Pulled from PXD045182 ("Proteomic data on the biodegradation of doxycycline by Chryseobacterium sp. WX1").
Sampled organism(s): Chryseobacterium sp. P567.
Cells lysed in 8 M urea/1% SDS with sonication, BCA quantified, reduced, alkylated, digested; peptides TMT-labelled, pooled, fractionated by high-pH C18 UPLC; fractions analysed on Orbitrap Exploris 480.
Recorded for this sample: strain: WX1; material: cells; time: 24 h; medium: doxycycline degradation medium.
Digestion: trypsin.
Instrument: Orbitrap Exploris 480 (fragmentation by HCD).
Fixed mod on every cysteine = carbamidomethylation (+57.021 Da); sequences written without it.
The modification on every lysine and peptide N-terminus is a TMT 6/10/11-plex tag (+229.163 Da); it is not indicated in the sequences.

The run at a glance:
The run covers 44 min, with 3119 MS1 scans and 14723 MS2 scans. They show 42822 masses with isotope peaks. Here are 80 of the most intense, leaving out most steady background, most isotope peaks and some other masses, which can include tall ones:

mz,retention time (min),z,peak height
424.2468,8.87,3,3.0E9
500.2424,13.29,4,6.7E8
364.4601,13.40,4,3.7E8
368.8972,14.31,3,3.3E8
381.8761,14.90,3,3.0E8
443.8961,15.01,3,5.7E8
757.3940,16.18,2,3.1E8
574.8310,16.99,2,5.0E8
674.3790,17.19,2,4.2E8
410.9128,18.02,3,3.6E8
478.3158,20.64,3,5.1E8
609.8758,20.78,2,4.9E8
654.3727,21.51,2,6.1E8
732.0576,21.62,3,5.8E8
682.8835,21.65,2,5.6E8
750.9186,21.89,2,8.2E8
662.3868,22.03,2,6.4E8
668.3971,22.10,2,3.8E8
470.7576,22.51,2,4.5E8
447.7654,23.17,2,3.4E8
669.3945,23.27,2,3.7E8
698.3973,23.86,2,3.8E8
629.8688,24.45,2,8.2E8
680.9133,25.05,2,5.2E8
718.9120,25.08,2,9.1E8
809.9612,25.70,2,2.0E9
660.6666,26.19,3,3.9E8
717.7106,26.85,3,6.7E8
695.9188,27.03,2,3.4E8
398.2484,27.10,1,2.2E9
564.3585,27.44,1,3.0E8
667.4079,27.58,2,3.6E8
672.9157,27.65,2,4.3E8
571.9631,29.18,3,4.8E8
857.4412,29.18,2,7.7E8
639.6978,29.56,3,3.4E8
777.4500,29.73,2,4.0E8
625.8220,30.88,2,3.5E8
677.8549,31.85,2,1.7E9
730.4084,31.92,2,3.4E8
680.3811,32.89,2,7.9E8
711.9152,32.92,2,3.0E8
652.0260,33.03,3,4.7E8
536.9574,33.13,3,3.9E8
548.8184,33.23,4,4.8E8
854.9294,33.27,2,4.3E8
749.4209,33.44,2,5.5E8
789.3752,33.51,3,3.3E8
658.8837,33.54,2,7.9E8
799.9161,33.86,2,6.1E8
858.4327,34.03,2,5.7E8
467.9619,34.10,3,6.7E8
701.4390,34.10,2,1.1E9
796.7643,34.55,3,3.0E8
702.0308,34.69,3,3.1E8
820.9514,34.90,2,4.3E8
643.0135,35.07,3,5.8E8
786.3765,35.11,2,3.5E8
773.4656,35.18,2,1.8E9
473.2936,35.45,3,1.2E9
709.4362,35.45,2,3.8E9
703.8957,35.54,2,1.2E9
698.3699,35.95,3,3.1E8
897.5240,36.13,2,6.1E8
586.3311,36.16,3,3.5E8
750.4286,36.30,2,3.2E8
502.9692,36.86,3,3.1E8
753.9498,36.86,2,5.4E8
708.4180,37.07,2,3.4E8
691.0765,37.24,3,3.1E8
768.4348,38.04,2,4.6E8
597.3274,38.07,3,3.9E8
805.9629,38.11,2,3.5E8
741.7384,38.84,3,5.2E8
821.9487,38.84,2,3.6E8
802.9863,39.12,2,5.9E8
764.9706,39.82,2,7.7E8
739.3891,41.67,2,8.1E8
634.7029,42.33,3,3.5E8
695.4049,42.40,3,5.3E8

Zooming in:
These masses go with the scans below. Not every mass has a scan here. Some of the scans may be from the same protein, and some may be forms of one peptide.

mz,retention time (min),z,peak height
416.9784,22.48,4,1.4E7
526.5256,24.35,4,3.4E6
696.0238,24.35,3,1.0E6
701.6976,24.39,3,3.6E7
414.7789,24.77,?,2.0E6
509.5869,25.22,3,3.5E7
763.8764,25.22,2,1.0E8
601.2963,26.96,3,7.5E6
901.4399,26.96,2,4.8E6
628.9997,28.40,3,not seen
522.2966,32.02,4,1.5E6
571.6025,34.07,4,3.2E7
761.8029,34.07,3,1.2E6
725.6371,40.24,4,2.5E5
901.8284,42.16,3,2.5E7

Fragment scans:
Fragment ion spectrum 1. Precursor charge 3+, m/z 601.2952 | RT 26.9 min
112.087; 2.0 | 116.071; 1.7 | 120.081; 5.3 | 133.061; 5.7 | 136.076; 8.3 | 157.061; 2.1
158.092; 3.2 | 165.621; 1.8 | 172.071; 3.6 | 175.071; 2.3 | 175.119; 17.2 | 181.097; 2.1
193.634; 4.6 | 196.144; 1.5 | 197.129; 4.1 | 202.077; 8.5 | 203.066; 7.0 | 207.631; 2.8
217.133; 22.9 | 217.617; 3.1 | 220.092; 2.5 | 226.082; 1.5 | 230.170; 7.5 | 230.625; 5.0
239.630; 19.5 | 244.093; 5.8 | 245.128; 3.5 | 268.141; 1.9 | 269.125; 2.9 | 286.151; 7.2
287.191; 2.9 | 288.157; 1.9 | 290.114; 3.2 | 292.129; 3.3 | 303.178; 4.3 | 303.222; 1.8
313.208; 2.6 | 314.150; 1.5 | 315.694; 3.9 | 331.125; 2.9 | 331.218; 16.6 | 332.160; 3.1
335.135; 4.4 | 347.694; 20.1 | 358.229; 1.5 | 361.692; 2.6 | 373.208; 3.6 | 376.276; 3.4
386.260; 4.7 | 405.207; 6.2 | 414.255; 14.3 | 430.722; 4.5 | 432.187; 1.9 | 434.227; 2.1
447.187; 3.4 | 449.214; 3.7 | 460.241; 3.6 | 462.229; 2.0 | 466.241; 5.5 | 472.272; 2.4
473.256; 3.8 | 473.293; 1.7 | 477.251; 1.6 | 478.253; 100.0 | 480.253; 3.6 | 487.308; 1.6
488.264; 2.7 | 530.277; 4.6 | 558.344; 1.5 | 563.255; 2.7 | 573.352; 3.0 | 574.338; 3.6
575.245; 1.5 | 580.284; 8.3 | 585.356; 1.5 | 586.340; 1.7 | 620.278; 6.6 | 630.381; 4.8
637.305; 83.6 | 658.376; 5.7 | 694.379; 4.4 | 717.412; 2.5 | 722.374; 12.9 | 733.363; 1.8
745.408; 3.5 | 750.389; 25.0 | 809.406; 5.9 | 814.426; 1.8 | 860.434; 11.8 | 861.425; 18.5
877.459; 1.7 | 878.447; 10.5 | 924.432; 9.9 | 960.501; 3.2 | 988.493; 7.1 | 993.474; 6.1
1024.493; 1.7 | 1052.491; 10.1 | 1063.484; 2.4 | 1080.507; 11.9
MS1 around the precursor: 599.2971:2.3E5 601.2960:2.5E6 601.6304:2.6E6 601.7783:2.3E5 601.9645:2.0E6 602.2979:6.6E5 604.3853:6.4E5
Possible peptides:
1) TM(+15.99)PFSDQIGNYQR: 99%
Fragment assignments:
imm(R-NH3): 112.09
imm(F): 120.08
imm(Y): 136.08
y1-NH3: 158.09
internal GN: 172.07
internal SD-CO: 175.07
y1: 175.12
internal SD: 203.07
internal PF-CO: 217.13
tag ion: 230.17
internal DQ: 244.09
internal PF: 245.13
y2-NH3: 286.15
internal YQ: 292.13
y2: 303.18
a1: 303.22
internal PFS-H2O: 314.15
internal SDQ: 331.13
b1: 331.22
internal PFS: 332.16
internal GNY: 335.14
b2-CH4SO: 414.26
internal PFSD: 447.19
y3-NH3: 449.21
b2-H2O: 460.24
y3: 466.24
b2: 478.25
y4-NH3: 563.26
internal PFSDQ: 575.25
y4: 580.28
y5-NH3: 620.28
y5: 637.31
b4-CH4SO: 658.38
a4: 694.38
b4: 722.37
y6-NH3: 733.36
b5-CH4SO: 745.41
y6: 750.39
b5: 809.41
b6-CH4SO: 860.43
y7-NH3: 861.43
y7: 878.45
b6: 924.43
b7-CH4SO: 988.49
y8: 993.47
a7: 1024.49
b7: 1052.49
y9-NH3: 1063.48
y9: 1080.51

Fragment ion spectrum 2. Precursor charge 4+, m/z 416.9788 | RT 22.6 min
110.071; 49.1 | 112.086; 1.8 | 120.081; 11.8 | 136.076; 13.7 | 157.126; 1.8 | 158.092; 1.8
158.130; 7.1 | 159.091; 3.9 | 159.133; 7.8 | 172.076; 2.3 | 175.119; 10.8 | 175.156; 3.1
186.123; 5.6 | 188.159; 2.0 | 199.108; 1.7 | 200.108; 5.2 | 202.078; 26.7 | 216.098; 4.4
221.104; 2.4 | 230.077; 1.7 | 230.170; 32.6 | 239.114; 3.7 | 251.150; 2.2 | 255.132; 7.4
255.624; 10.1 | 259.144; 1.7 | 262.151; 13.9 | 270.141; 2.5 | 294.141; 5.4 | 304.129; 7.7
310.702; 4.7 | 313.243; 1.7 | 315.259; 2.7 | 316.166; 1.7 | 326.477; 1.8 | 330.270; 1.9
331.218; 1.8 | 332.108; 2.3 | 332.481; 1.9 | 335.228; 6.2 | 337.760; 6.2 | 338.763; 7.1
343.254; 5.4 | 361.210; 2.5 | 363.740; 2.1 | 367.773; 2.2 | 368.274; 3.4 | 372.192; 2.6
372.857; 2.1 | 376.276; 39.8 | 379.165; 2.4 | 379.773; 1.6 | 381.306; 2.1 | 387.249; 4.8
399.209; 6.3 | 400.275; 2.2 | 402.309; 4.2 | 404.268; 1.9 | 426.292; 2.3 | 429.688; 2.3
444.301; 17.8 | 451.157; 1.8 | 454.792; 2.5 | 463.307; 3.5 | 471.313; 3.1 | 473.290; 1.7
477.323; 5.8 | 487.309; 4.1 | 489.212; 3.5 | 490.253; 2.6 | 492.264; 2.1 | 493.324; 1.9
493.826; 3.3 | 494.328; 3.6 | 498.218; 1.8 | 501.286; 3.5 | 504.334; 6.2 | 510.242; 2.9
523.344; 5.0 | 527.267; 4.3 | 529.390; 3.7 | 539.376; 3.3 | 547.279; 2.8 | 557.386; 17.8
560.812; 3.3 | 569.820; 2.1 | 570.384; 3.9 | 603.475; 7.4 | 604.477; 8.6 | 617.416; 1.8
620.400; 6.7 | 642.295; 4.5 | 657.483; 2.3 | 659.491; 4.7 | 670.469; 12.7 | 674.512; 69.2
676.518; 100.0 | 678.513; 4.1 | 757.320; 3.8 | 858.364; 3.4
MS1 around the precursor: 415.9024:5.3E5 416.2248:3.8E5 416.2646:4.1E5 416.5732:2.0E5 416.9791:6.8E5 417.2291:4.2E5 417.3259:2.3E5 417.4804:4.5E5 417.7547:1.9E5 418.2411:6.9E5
Possible peptides:
1) LTILHTN(+0.98)DQHSR: 99%
Fragment assignments:
imm(H): 110.07
imm(R-NH3): 112.09
y1-NH3: 158.09
y1: 175.12
y3++: 200.11
tag ion: 230.17
y4-H2O++: 255.13
y4-NH3++: 255.62
y2: 262.15
a1: 315.26
internal TN(+0.98)D: 332.11
y8+++: 332.48
b1: 343.25
y6++: 379.17
y3: 399.21
b5++: 404.27
b2-H2O: 426.29
y7++: 429.69
b2: 444.30
b6++: 454.79
y8-H2O++: 489.21
y8++: 498.22
y4-NH3: 510.24
y4: 527.27
a3: 529.39
b3-H2O: 539.38
b3: 557.39
b8-H2O++: 560.81
b8++: 569.82
y5: 642.30
b4: 670.47
y6: 757.32
y7: 858.36

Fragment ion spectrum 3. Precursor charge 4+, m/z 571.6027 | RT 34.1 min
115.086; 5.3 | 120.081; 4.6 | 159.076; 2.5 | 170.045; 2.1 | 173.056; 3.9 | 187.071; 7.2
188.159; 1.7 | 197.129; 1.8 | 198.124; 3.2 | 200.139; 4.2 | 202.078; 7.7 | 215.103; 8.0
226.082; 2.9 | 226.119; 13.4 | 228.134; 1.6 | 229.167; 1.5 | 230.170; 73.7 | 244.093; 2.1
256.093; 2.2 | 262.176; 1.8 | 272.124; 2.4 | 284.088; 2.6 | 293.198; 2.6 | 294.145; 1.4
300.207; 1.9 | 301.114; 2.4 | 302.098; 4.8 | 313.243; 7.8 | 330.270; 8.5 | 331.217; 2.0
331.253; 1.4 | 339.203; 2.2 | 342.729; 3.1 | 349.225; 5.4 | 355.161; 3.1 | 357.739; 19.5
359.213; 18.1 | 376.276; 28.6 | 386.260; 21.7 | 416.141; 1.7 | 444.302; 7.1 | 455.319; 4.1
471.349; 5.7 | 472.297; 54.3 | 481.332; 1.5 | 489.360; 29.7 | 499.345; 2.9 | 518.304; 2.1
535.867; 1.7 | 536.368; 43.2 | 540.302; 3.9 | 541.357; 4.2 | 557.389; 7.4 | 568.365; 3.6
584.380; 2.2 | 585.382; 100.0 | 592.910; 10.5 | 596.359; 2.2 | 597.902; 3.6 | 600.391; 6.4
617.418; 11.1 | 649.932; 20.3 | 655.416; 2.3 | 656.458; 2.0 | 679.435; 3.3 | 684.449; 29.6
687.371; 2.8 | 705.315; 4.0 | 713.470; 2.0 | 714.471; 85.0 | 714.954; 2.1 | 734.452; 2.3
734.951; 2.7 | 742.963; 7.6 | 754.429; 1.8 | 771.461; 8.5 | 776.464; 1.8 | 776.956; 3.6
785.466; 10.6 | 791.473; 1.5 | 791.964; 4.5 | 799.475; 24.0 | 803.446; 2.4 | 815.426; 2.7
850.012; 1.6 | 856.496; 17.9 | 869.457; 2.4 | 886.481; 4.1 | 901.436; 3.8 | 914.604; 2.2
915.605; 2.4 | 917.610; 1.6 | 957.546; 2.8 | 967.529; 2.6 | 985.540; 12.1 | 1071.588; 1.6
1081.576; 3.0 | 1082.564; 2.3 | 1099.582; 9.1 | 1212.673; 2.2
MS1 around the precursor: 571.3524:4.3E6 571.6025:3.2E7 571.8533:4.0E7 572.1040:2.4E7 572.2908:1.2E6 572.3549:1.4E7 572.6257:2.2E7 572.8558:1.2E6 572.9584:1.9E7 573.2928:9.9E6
Possible peptides:
1) EILVDGENIKPQIK: 99%
Fragment assignments:
internal GE-CO: 159.08
internal DG: 173.06
internal GE: 187.07
internal PQ-CO: 198.12
internal NI-CO: 200.14
internal VD: 215.10
internal EN-H2O: 226.08
internal PQ: 226.12
internal NI: 228.13
tag ion: 230.17
internal EN: 244.09
internal VDG: 272.12
internal DGE-H2O: 284.09
internal GEN: 301.11
internal DGE: 302.10
a1: 331.22
internal PQI: 339.20
y4-NH3++: 349.23
y4++: 357.74
b1: 359.21
y1: 376.28
internal DGEN: 416.14
a2: 444.30
internal KP: 455.32
y2-H2O: 471.35
b2: 472.30
y2: 489.36
y5++: 536.37
a3: 557.39
b3: 585.38
y6++: 592.91
y3-NH3: 600.39
y3: 617.42
y7++: 649.93
a4: 656.46
b4: 684.45
y4: 714.47
y9-NH3++: 734.45
y9-NH3++ iso1: 734.95
y9++: 742.96
b10-H2O++: 776.46
b10-NH3++: 776.96
b10++: 785.47
y10-H2O++: 791.47
y10-NH3++: 791.96
b5: 799.48
y11++: 850.01
b6: 856.50
a7: 957.55
b7-H2O: 967.53
b7: 985.54
a8: 1071.59
b8-H2O: 1081.58
b8-NH3: 1082.56
b8: 1099.58
b9: 1212.67

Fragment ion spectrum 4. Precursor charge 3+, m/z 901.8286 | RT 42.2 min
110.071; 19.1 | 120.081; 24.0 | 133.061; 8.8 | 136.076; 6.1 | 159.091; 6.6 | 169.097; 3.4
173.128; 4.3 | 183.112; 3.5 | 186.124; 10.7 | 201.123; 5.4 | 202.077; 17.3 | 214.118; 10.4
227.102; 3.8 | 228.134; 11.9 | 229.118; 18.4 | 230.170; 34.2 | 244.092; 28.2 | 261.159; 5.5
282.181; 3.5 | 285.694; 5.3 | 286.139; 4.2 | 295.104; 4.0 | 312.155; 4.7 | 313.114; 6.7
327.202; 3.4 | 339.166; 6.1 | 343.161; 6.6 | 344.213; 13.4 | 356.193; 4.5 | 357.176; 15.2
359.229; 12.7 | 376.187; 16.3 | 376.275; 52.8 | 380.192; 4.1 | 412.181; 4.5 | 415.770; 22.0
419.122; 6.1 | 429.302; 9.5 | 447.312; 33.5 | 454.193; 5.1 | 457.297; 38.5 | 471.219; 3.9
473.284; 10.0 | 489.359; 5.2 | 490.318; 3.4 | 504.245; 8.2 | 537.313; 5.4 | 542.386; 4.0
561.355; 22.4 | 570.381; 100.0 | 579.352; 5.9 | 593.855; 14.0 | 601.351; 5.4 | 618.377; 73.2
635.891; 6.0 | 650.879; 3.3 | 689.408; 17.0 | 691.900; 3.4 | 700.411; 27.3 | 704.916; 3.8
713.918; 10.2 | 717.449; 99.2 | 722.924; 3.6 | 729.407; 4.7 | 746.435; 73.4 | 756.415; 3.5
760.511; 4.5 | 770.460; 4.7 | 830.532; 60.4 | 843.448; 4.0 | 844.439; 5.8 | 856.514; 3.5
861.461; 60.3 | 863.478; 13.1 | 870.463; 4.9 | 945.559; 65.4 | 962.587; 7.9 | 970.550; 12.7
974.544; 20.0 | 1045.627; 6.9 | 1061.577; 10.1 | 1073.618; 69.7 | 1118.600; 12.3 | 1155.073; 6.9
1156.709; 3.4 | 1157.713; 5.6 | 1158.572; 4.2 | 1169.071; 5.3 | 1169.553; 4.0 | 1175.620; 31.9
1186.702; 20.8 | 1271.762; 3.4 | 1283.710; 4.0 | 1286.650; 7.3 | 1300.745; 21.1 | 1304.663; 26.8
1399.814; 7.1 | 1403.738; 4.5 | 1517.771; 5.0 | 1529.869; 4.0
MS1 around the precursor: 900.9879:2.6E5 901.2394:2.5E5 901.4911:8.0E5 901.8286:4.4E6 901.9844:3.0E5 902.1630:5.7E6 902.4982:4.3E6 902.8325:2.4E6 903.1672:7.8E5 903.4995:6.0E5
Possible peptides:
1) NIIFLDQLNVEGGSLDGAGNAK: 99%
Fragment assignments:
imm(F): 120.08
internal SL-CO: 173.13
internal SL-H2O: 183.11
internal NV-CO: 186.12
internal SL: 201.12
internal NV: 214.12
internal LN: 228.13
internal LD: 229.12
tag ion: 230.17
internal DQ: 244.09
internal IF: 261.16
internal VEG: 286.14
internal LNV: 327.20
internal NVE: 343.16
b1: 344.21
internal QLN: 356.19
internal LDQ: 357.18
internal FLD: 376.19
y1: 376.28
a2: 429.30
y2: 447.31
b2: 457.30
internal DQLN: 471.22
internal FLDQ: 504.25
a3: 542.39
y3: 561.36
b3: 570.38
y4-NH3: 601.35
y4: 618.38
y5: 689.41
b4: 717.45
y6-NH3: 729.41
y6: 746.44
b5: 830.53
y7-H2O: 843.45
y7-NH3: 844.44
y7: 861.46
b6: 945.56
y8: 974.54
a7: 1045.63
y9: 1061.58
b7: 1073.62
y10: 1118.60
y11: 1175.62
b8: 1186.70
b9-NH3: 1283.71
y12-H2O: 1286.65
b9: 1300.75
y12: 1304.66
b10: 1399.81
y13: 1403.74
y14: 1517.77

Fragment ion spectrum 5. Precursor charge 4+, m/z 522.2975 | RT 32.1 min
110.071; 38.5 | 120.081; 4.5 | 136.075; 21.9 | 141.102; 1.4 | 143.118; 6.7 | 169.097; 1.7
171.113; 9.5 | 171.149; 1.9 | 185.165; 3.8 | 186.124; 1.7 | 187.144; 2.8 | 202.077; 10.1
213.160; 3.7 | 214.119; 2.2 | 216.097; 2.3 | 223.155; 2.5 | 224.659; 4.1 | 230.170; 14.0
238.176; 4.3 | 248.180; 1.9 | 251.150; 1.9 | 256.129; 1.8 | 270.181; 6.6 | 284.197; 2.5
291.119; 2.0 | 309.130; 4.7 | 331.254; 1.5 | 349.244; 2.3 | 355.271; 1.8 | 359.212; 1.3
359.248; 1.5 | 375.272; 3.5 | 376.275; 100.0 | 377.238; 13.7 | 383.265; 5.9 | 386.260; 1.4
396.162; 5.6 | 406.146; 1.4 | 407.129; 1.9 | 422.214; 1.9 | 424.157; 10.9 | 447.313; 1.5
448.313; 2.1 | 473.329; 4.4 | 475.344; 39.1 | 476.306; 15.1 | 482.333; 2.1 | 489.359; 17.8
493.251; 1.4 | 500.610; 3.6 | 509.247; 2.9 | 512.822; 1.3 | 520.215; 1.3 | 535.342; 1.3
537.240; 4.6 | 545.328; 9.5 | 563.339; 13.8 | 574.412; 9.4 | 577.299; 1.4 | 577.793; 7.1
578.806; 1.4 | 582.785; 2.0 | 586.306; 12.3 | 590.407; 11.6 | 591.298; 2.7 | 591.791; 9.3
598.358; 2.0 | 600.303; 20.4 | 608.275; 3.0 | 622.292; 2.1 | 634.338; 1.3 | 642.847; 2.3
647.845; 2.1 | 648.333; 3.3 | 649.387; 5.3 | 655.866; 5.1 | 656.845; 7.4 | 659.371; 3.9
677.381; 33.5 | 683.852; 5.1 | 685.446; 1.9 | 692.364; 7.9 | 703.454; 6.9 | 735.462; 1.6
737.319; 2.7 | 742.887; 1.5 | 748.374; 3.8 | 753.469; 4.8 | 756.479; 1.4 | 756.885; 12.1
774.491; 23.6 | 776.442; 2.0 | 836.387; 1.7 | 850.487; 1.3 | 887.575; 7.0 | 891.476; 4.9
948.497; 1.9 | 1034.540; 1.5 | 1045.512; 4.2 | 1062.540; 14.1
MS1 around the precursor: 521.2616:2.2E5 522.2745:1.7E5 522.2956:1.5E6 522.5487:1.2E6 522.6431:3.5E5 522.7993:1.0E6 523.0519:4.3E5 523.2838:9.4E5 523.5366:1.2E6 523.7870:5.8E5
Possible peptides:
1) FVSNVDGNHIAEVVK: 99%
Fragment assignments:
imm(H): 110.07
imm(F): 120.08
internal NV-CO: 186.12
internal NV: 214.12
internal HI-CO: 223.16
tag ion: 230.17
y2++: 238.18
internal HI: 251.15
internal GNH: 309.13
a1: 349.24
y1-NH3: 359.25
y1: 376.28
b1: 377.24
internal GNHI: 422.21
internal DGNH: 424.16
a2: 448.31
y2: 475.34
b2: 476.31
y7++: 512.82
a3: 535.34
b3-H2O: 545.33
b3: 563.34
y3: 574.41
b9-H2O++: 591.30
b9-NH3++: 591.79
y9++: 598.36
b9++: 600.30
b10-H2O++: 647.85
b10-NH3++: 648.33
a4: 649.39
y10++: 655.87
b10++: 656.85
b4-H2O: 659.37
b4: 677.38
b11-NH3++: 683.85
y4-H2O: 685.45
b11++: 692.36
y4: 703.45
b12-NH3++: 748.37
y5-H2O: 756.48
b12++: 756.89
y5: 774.49
b5: 776.44
y6: 887.58
b6: 891.48
b7: 948.50
a8: 1034.54
b8-NH3: 1045.51
b8: 1062.54

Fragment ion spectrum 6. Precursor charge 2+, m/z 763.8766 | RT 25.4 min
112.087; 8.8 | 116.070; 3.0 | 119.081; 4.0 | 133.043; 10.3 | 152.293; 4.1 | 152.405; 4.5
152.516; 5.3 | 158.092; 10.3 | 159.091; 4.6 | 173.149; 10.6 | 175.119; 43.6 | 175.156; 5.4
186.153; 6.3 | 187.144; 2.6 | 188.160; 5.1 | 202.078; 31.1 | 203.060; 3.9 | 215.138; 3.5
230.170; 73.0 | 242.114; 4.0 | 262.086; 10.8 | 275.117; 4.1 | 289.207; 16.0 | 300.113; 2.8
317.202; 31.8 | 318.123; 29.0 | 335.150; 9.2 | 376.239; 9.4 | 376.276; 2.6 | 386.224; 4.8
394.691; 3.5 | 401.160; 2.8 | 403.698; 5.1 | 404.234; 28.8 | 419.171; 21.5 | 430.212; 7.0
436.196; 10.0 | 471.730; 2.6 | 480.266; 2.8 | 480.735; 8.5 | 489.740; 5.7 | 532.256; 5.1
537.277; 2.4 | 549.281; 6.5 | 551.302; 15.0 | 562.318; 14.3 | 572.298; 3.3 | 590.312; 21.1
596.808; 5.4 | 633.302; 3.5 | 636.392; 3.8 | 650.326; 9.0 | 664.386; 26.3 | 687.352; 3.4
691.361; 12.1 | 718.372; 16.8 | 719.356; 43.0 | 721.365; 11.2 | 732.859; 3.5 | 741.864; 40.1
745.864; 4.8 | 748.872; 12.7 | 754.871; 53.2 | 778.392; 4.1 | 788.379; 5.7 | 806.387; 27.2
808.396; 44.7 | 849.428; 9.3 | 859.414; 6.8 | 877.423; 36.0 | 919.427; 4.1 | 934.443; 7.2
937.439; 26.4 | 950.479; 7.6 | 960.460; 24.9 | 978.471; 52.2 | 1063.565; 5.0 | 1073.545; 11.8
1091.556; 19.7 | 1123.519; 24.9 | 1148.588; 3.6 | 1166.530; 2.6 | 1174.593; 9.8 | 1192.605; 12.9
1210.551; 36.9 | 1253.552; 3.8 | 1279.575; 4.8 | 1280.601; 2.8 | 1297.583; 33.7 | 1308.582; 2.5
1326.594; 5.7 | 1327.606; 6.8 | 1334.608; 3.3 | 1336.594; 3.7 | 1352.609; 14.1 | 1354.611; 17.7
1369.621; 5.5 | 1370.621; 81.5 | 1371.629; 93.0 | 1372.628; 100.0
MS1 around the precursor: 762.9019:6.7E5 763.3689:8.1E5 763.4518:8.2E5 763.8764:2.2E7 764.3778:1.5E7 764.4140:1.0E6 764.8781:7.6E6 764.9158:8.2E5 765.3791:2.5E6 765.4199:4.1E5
Possible peptides:
1) SSWESATLTCR: 99%
Fragment assignments:
imm(R-NH3): 112.09
imm(C(cam)): 133.04
y1-NH3: 158.09
imm(W): 159.09
y1: 175.12
internal TL-CO: 187.14
internal TL: 215.14
tag ion: 230.17
internal TC: 262.09
a1: 289.21
b1: 317.20
y2-NH3: 318.12
y2: 335.15
a2: 376.24
b2-H2O: 386.22
b2: 404.23
y3-NH3: 419.17
y3: 436.20
y4-NH3: 532.26
y4: 549.28
a3: 562.32
b3-H2O: 572.30
b3: 590.31
y5-NH3: 633.30
y5: 650.33
a4: 691.36
b4: 719.36
y6: 721.37
prec-H2O++: 754.87
a5: 778.39
b5-H2O: 788.38
b5: 806.39
y7: 808.40
a6: 849.43
b6-H2O: 859.41
b6: 877.42
y8-H2O: 919.43
y8: 937.44
a7: 950.48
b7-H2O: 960.46
b7: 978.47
a8: 1063.57
b8-H2O: 1073.55
b8: 1091.56
y9: 1123.52
b9-H2O: 1174.59
b9: 1192.61
y10: 1210.55

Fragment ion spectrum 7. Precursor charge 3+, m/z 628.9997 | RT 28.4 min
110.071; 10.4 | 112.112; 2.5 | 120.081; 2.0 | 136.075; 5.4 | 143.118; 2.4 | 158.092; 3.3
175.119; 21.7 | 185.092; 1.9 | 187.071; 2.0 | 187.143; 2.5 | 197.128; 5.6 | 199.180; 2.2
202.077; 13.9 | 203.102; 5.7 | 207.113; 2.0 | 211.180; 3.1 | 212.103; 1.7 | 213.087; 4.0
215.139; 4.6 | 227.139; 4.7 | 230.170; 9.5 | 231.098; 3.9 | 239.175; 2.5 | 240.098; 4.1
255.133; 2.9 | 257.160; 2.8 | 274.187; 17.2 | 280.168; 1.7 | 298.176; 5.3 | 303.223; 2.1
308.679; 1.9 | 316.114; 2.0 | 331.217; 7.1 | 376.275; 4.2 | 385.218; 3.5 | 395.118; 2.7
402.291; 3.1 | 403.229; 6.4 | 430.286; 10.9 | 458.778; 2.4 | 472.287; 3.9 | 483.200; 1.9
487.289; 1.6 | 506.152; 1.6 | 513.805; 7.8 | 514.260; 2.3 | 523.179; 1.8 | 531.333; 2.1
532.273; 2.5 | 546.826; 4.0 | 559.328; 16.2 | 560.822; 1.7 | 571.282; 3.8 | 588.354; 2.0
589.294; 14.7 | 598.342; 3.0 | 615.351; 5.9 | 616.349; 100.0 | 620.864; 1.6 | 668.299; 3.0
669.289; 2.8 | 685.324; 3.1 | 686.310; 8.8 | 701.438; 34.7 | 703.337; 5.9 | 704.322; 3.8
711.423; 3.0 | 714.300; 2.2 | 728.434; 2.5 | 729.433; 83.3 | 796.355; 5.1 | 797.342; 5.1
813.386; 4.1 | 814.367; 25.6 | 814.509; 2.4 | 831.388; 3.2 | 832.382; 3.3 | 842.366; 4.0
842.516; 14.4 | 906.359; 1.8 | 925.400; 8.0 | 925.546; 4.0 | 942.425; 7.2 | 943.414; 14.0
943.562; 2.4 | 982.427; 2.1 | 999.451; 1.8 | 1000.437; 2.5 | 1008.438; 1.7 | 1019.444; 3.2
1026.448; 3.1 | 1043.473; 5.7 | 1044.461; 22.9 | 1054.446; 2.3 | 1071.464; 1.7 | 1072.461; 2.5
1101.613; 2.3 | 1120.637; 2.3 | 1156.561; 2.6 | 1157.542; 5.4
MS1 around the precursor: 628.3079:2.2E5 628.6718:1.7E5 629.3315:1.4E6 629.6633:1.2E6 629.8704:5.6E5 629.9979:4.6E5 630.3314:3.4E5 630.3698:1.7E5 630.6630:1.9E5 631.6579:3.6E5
Possible peptides:
1) TVEGIITE(-18.01)QNGEEVR: 85%
Fragment assignments:
y1-NH3: 158.09
y1: 175.12
internal TE(-18.01)-CO: 185.09
internal EG: 187.07
internal IT-CO: 187.14
internal IT-H2O: 197.13
internal E(-18.01)Q-CO: 212.10
internal TE(-18.01): 213.09
internal IT: 215.14
tag ion: 230.17
internal E(-18.01)Q: 240.10
y2-NH3: 257.16
y2: 274.19
a1: 303.22
internal GEE: 316.11
b1: 331.22
y3-H2O: 385.22
a2: 402.29
y3: 403.23
b2: 430.29
y4-H2O: 514.26
a3: 531.33
y4: 532.27
b3: 559.33
y5-H2O: 571.28
a4: 588.35
y5: 589.29
b4-H2O: 598.34
b4: 616.35
y6-H2O: 685.32
y6-NH3: 686.31
a5: 701.44
y6: 703.34
b5-H2O: 711.42
b5: 729.43
y7-H2O: 813.39
y7-NH3: 814.37
y7: 831.39
b6: 842.52
y8-NH3: 925.40
b7-H2O: 925.55
y8: 942.43
b7: 943.56
y9-NH3: 1026.45
y9: 1043.47
y10: 1156.56

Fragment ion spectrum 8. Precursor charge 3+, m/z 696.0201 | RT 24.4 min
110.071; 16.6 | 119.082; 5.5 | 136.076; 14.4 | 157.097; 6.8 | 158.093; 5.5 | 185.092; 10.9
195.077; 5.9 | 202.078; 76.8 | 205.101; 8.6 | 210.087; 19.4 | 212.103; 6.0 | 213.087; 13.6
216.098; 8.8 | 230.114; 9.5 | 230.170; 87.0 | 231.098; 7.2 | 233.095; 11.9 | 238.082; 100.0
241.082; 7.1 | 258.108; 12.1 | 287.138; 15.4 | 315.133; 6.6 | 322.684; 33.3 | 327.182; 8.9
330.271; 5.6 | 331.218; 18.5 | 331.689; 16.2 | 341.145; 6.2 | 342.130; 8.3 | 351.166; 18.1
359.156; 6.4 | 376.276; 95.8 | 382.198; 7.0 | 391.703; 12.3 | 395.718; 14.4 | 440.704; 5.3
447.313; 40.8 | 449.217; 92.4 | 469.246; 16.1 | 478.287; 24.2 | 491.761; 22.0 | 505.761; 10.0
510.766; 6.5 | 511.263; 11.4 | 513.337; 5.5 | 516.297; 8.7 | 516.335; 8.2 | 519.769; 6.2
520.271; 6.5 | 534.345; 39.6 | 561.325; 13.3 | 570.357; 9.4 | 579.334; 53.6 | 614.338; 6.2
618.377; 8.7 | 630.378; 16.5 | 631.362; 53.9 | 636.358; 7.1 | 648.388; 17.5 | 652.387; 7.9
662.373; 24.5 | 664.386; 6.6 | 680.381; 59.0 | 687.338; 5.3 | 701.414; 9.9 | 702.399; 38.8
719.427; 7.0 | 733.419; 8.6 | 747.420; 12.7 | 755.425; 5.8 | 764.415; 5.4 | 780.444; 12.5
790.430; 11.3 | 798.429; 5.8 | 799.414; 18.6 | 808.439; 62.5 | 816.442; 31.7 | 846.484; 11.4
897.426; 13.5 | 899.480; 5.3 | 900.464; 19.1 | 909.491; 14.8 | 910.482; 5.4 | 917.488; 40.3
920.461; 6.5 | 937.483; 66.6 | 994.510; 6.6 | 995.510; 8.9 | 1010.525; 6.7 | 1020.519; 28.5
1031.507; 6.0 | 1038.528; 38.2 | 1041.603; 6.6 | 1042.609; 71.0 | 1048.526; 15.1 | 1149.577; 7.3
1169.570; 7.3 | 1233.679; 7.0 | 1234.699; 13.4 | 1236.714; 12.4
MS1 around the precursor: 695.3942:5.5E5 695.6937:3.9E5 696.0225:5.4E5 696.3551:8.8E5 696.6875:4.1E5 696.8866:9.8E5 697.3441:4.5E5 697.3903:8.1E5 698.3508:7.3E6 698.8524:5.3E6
Possible peptides: unknown

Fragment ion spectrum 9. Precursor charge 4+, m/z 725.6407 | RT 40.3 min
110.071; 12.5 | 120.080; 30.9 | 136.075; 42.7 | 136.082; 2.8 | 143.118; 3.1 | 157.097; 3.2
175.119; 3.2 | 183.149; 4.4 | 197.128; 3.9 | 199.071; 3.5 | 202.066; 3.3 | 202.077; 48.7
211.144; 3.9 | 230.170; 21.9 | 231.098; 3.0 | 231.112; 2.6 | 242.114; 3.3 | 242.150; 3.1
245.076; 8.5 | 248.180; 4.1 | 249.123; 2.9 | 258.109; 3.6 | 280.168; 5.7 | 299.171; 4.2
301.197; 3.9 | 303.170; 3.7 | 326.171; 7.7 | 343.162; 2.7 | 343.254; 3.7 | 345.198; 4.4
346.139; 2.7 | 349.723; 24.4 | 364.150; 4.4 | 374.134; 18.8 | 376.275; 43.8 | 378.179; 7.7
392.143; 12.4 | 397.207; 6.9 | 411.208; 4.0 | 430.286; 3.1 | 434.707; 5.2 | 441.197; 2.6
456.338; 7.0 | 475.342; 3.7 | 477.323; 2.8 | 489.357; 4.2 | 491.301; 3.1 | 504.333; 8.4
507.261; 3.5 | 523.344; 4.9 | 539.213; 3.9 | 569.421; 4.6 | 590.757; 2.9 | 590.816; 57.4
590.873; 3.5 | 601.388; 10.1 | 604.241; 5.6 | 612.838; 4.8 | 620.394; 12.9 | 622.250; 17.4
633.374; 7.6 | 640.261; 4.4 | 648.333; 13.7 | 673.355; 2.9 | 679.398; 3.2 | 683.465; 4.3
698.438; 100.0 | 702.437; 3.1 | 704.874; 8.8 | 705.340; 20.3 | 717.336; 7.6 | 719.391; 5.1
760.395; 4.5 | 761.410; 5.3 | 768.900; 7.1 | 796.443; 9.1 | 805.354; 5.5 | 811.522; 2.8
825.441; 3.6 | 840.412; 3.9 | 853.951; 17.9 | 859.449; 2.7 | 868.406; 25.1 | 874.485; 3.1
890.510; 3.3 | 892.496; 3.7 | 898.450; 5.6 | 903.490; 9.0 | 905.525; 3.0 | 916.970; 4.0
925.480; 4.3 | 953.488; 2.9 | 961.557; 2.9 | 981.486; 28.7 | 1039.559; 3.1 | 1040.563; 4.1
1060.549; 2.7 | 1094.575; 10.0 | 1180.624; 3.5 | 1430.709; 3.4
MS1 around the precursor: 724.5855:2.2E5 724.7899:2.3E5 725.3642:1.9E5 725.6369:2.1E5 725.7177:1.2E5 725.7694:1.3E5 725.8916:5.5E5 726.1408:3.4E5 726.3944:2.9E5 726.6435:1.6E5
Possible peptides:
1) TVCDYLIVGLQIDPSHDRPN(+0.98)K: 99%
Fragment assignments:
imm(H): 110.07
imm(Y): 136.08
tag ion: 230.17
internal GLQ: 299.17
internal IDP: 326.17
y1: 376.28
b2: 430.29
y2: 491.30
y8++: 590.82
y9++: 648.33
y10++: 704.87
b4: 705.34
y11-NH3++: 760.40
y11++: 768.90
y12++: 825.44
a5: 840.41
y13++: 853.95
b5: 868.41
y14++: 903.49
a6: 953.49
b6: 981.49
b7: 1094.58
y8: 1180.62

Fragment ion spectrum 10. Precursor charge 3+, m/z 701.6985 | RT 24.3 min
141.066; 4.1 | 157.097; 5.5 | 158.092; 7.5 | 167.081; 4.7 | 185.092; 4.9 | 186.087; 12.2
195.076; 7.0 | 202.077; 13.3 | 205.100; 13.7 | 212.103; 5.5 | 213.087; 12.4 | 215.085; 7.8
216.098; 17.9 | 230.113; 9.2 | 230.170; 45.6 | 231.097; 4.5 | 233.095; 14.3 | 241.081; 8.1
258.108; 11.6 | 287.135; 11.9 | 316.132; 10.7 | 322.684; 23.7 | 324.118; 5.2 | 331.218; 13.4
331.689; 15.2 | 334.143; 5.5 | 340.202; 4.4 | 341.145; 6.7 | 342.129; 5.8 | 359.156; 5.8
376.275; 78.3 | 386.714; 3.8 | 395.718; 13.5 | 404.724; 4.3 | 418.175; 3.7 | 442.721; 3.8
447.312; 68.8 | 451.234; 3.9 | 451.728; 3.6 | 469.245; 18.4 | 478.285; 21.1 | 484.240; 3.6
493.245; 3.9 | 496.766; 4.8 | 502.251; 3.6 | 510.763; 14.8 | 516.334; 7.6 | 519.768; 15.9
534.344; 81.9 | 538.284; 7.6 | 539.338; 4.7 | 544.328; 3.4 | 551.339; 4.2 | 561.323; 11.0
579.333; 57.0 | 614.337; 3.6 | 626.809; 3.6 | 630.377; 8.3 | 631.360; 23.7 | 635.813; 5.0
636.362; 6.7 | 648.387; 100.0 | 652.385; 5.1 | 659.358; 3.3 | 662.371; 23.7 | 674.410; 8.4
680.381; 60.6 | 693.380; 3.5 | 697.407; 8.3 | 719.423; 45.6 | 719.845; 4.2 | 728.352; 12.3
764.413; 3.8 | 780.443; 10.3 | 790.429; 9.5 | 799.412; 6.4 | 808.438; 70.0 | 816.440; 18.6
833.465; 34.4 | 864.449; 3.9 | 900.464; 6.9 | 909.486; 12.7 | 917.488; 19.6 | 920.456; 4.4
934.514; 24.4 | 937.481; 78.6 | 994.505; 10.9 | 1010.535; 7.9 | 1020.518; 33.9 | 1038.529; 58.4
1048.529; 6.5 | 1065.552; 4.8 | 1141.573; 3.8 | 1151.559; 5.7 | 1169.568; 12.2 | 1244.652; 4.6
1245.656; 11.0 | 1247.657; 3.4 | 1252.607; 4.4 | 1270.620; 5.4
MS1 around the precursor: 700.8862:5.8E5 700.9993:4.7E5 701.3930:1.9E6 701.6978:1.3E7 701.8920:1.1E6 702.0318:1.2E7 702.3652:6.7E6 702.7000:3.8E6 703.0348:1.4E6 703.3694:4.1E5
Possible peptides:
1) TFTTQETMTNANSAK: 99%
Fragment assignments:
internal NA-CO: 158.09
internal NA: 186.09
internal TM-CO: 205.10
internal TQ-H2O: 212.10
internal ET-H2O: 213.09
internal TM-H2O: 215.09
internal TN: 216.10
internal TQ: 230.11
tag ion: 230.17
internal ET: 231.10
internal TM: 233.10
internal QE: 258.11
internal TNA: 287.14
internal TMT-H2O: 316.13
b1: 331.22
internal TMT: 334.14
internal TQE-H2O: 341.15
internal TQE: 359.16
y1: 376.28
internal MTNA: 418.18
y2: 447.31
b2: 478.29
y3-H2O: 516.33
y3: 534.34
a3: 551.34
b3-H2O: 561.32
b3: 579.33
y4-H2O: 630.38
y4-NH3: 631.36
y4: 648.39
a4: 652.39
b4-H2O: 662.37
b4: 680.38
y5: 719.42
a5: 780.44
b5-H2O: 790.43
b5: 808.44
y6-NH3: 816.44
y6: 833.47
a6: 909.49
y7-NH3: 917.49
b6-NH3: 920.46
y7: 934.51
b6: 937.48
a7: 1010.54
b7-H2O: 1020.52
b7: 1038.53
y8-NH3: 1048.53
y8: 1065.55
a8: 1141.57
b8-H2O: 1151.56
b8: 1169.57
b9-H2O: 1252.61
b9: 1270.62

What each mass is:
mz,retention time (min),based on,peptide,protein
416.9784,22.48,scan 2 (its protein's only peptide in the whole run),LTILHTN(+0.98)DQHSR,Bifunctional metallophosphatase/5'-nucleotidase (A0A411DPV0) (rests on one peptide)
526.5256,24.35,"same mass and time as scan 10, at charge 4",TFTTQETMTNANSAK,pgi
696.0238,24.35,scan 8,no label,-
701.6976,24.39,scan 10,TFTTQETMTNANSAK,pgi
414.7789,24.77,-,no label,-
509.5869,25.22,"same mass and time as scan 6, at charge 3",SSWESATLTCR,Oleate hydratase (A0A411DJC5)
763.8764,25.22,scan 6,SSWESATLTCR,Oleate hydratase (A0A411DJC5)
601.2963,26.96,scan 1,TM(+15.99)PFSDQIGNYQR,Oleate hydratase (A0A411DJC5)
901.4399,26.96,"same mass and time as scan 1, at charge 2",TM(+15.99)PFSDQIGNYQR,Oleate hydratase (A0A411DJC5)
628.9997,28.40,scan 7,TVEGIITE(-18.01)QNGEEVR,Oleate hydratase (A0A411DJC5)
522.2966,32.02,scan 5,FVSNVDGNHIAEVVK,pgi
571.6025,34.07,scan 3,EILVDGENIKPQIK,pgi
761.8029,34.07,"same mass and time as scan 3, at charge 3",EILVDGENIKPQIK,pgi
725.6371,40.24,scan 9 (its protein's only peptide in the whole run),TVCDYLIVGLQIDPSHDRPN(+0.98)K,Glycerol-3-phosphate cytidylyltransferase (A0A1Z3VYK0) (rests on one peptide)
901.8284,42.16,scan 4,NIIFLDQLNVEGGSLDGAGNAK,Oleate hydratase (A0A411DJC5)

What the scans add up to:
- Scans 1, 4, 6 and 7: 4 peptides of Oleate hydratase (EU348_03940, A0A411DJC5, Chryseobacterium indologenes). These scans cover residues 39-51, 91-112, 303-317 and 387-397 of its 642 residues.
- Scans 3, 5 and 10: 3 peptides of Glucose-6-phosphate isomerase (pgi, A0A411DP30, Chryseobacterium indologenes). These scans cover residues 107-120, 179-193 and 208-222 of its 546 residues.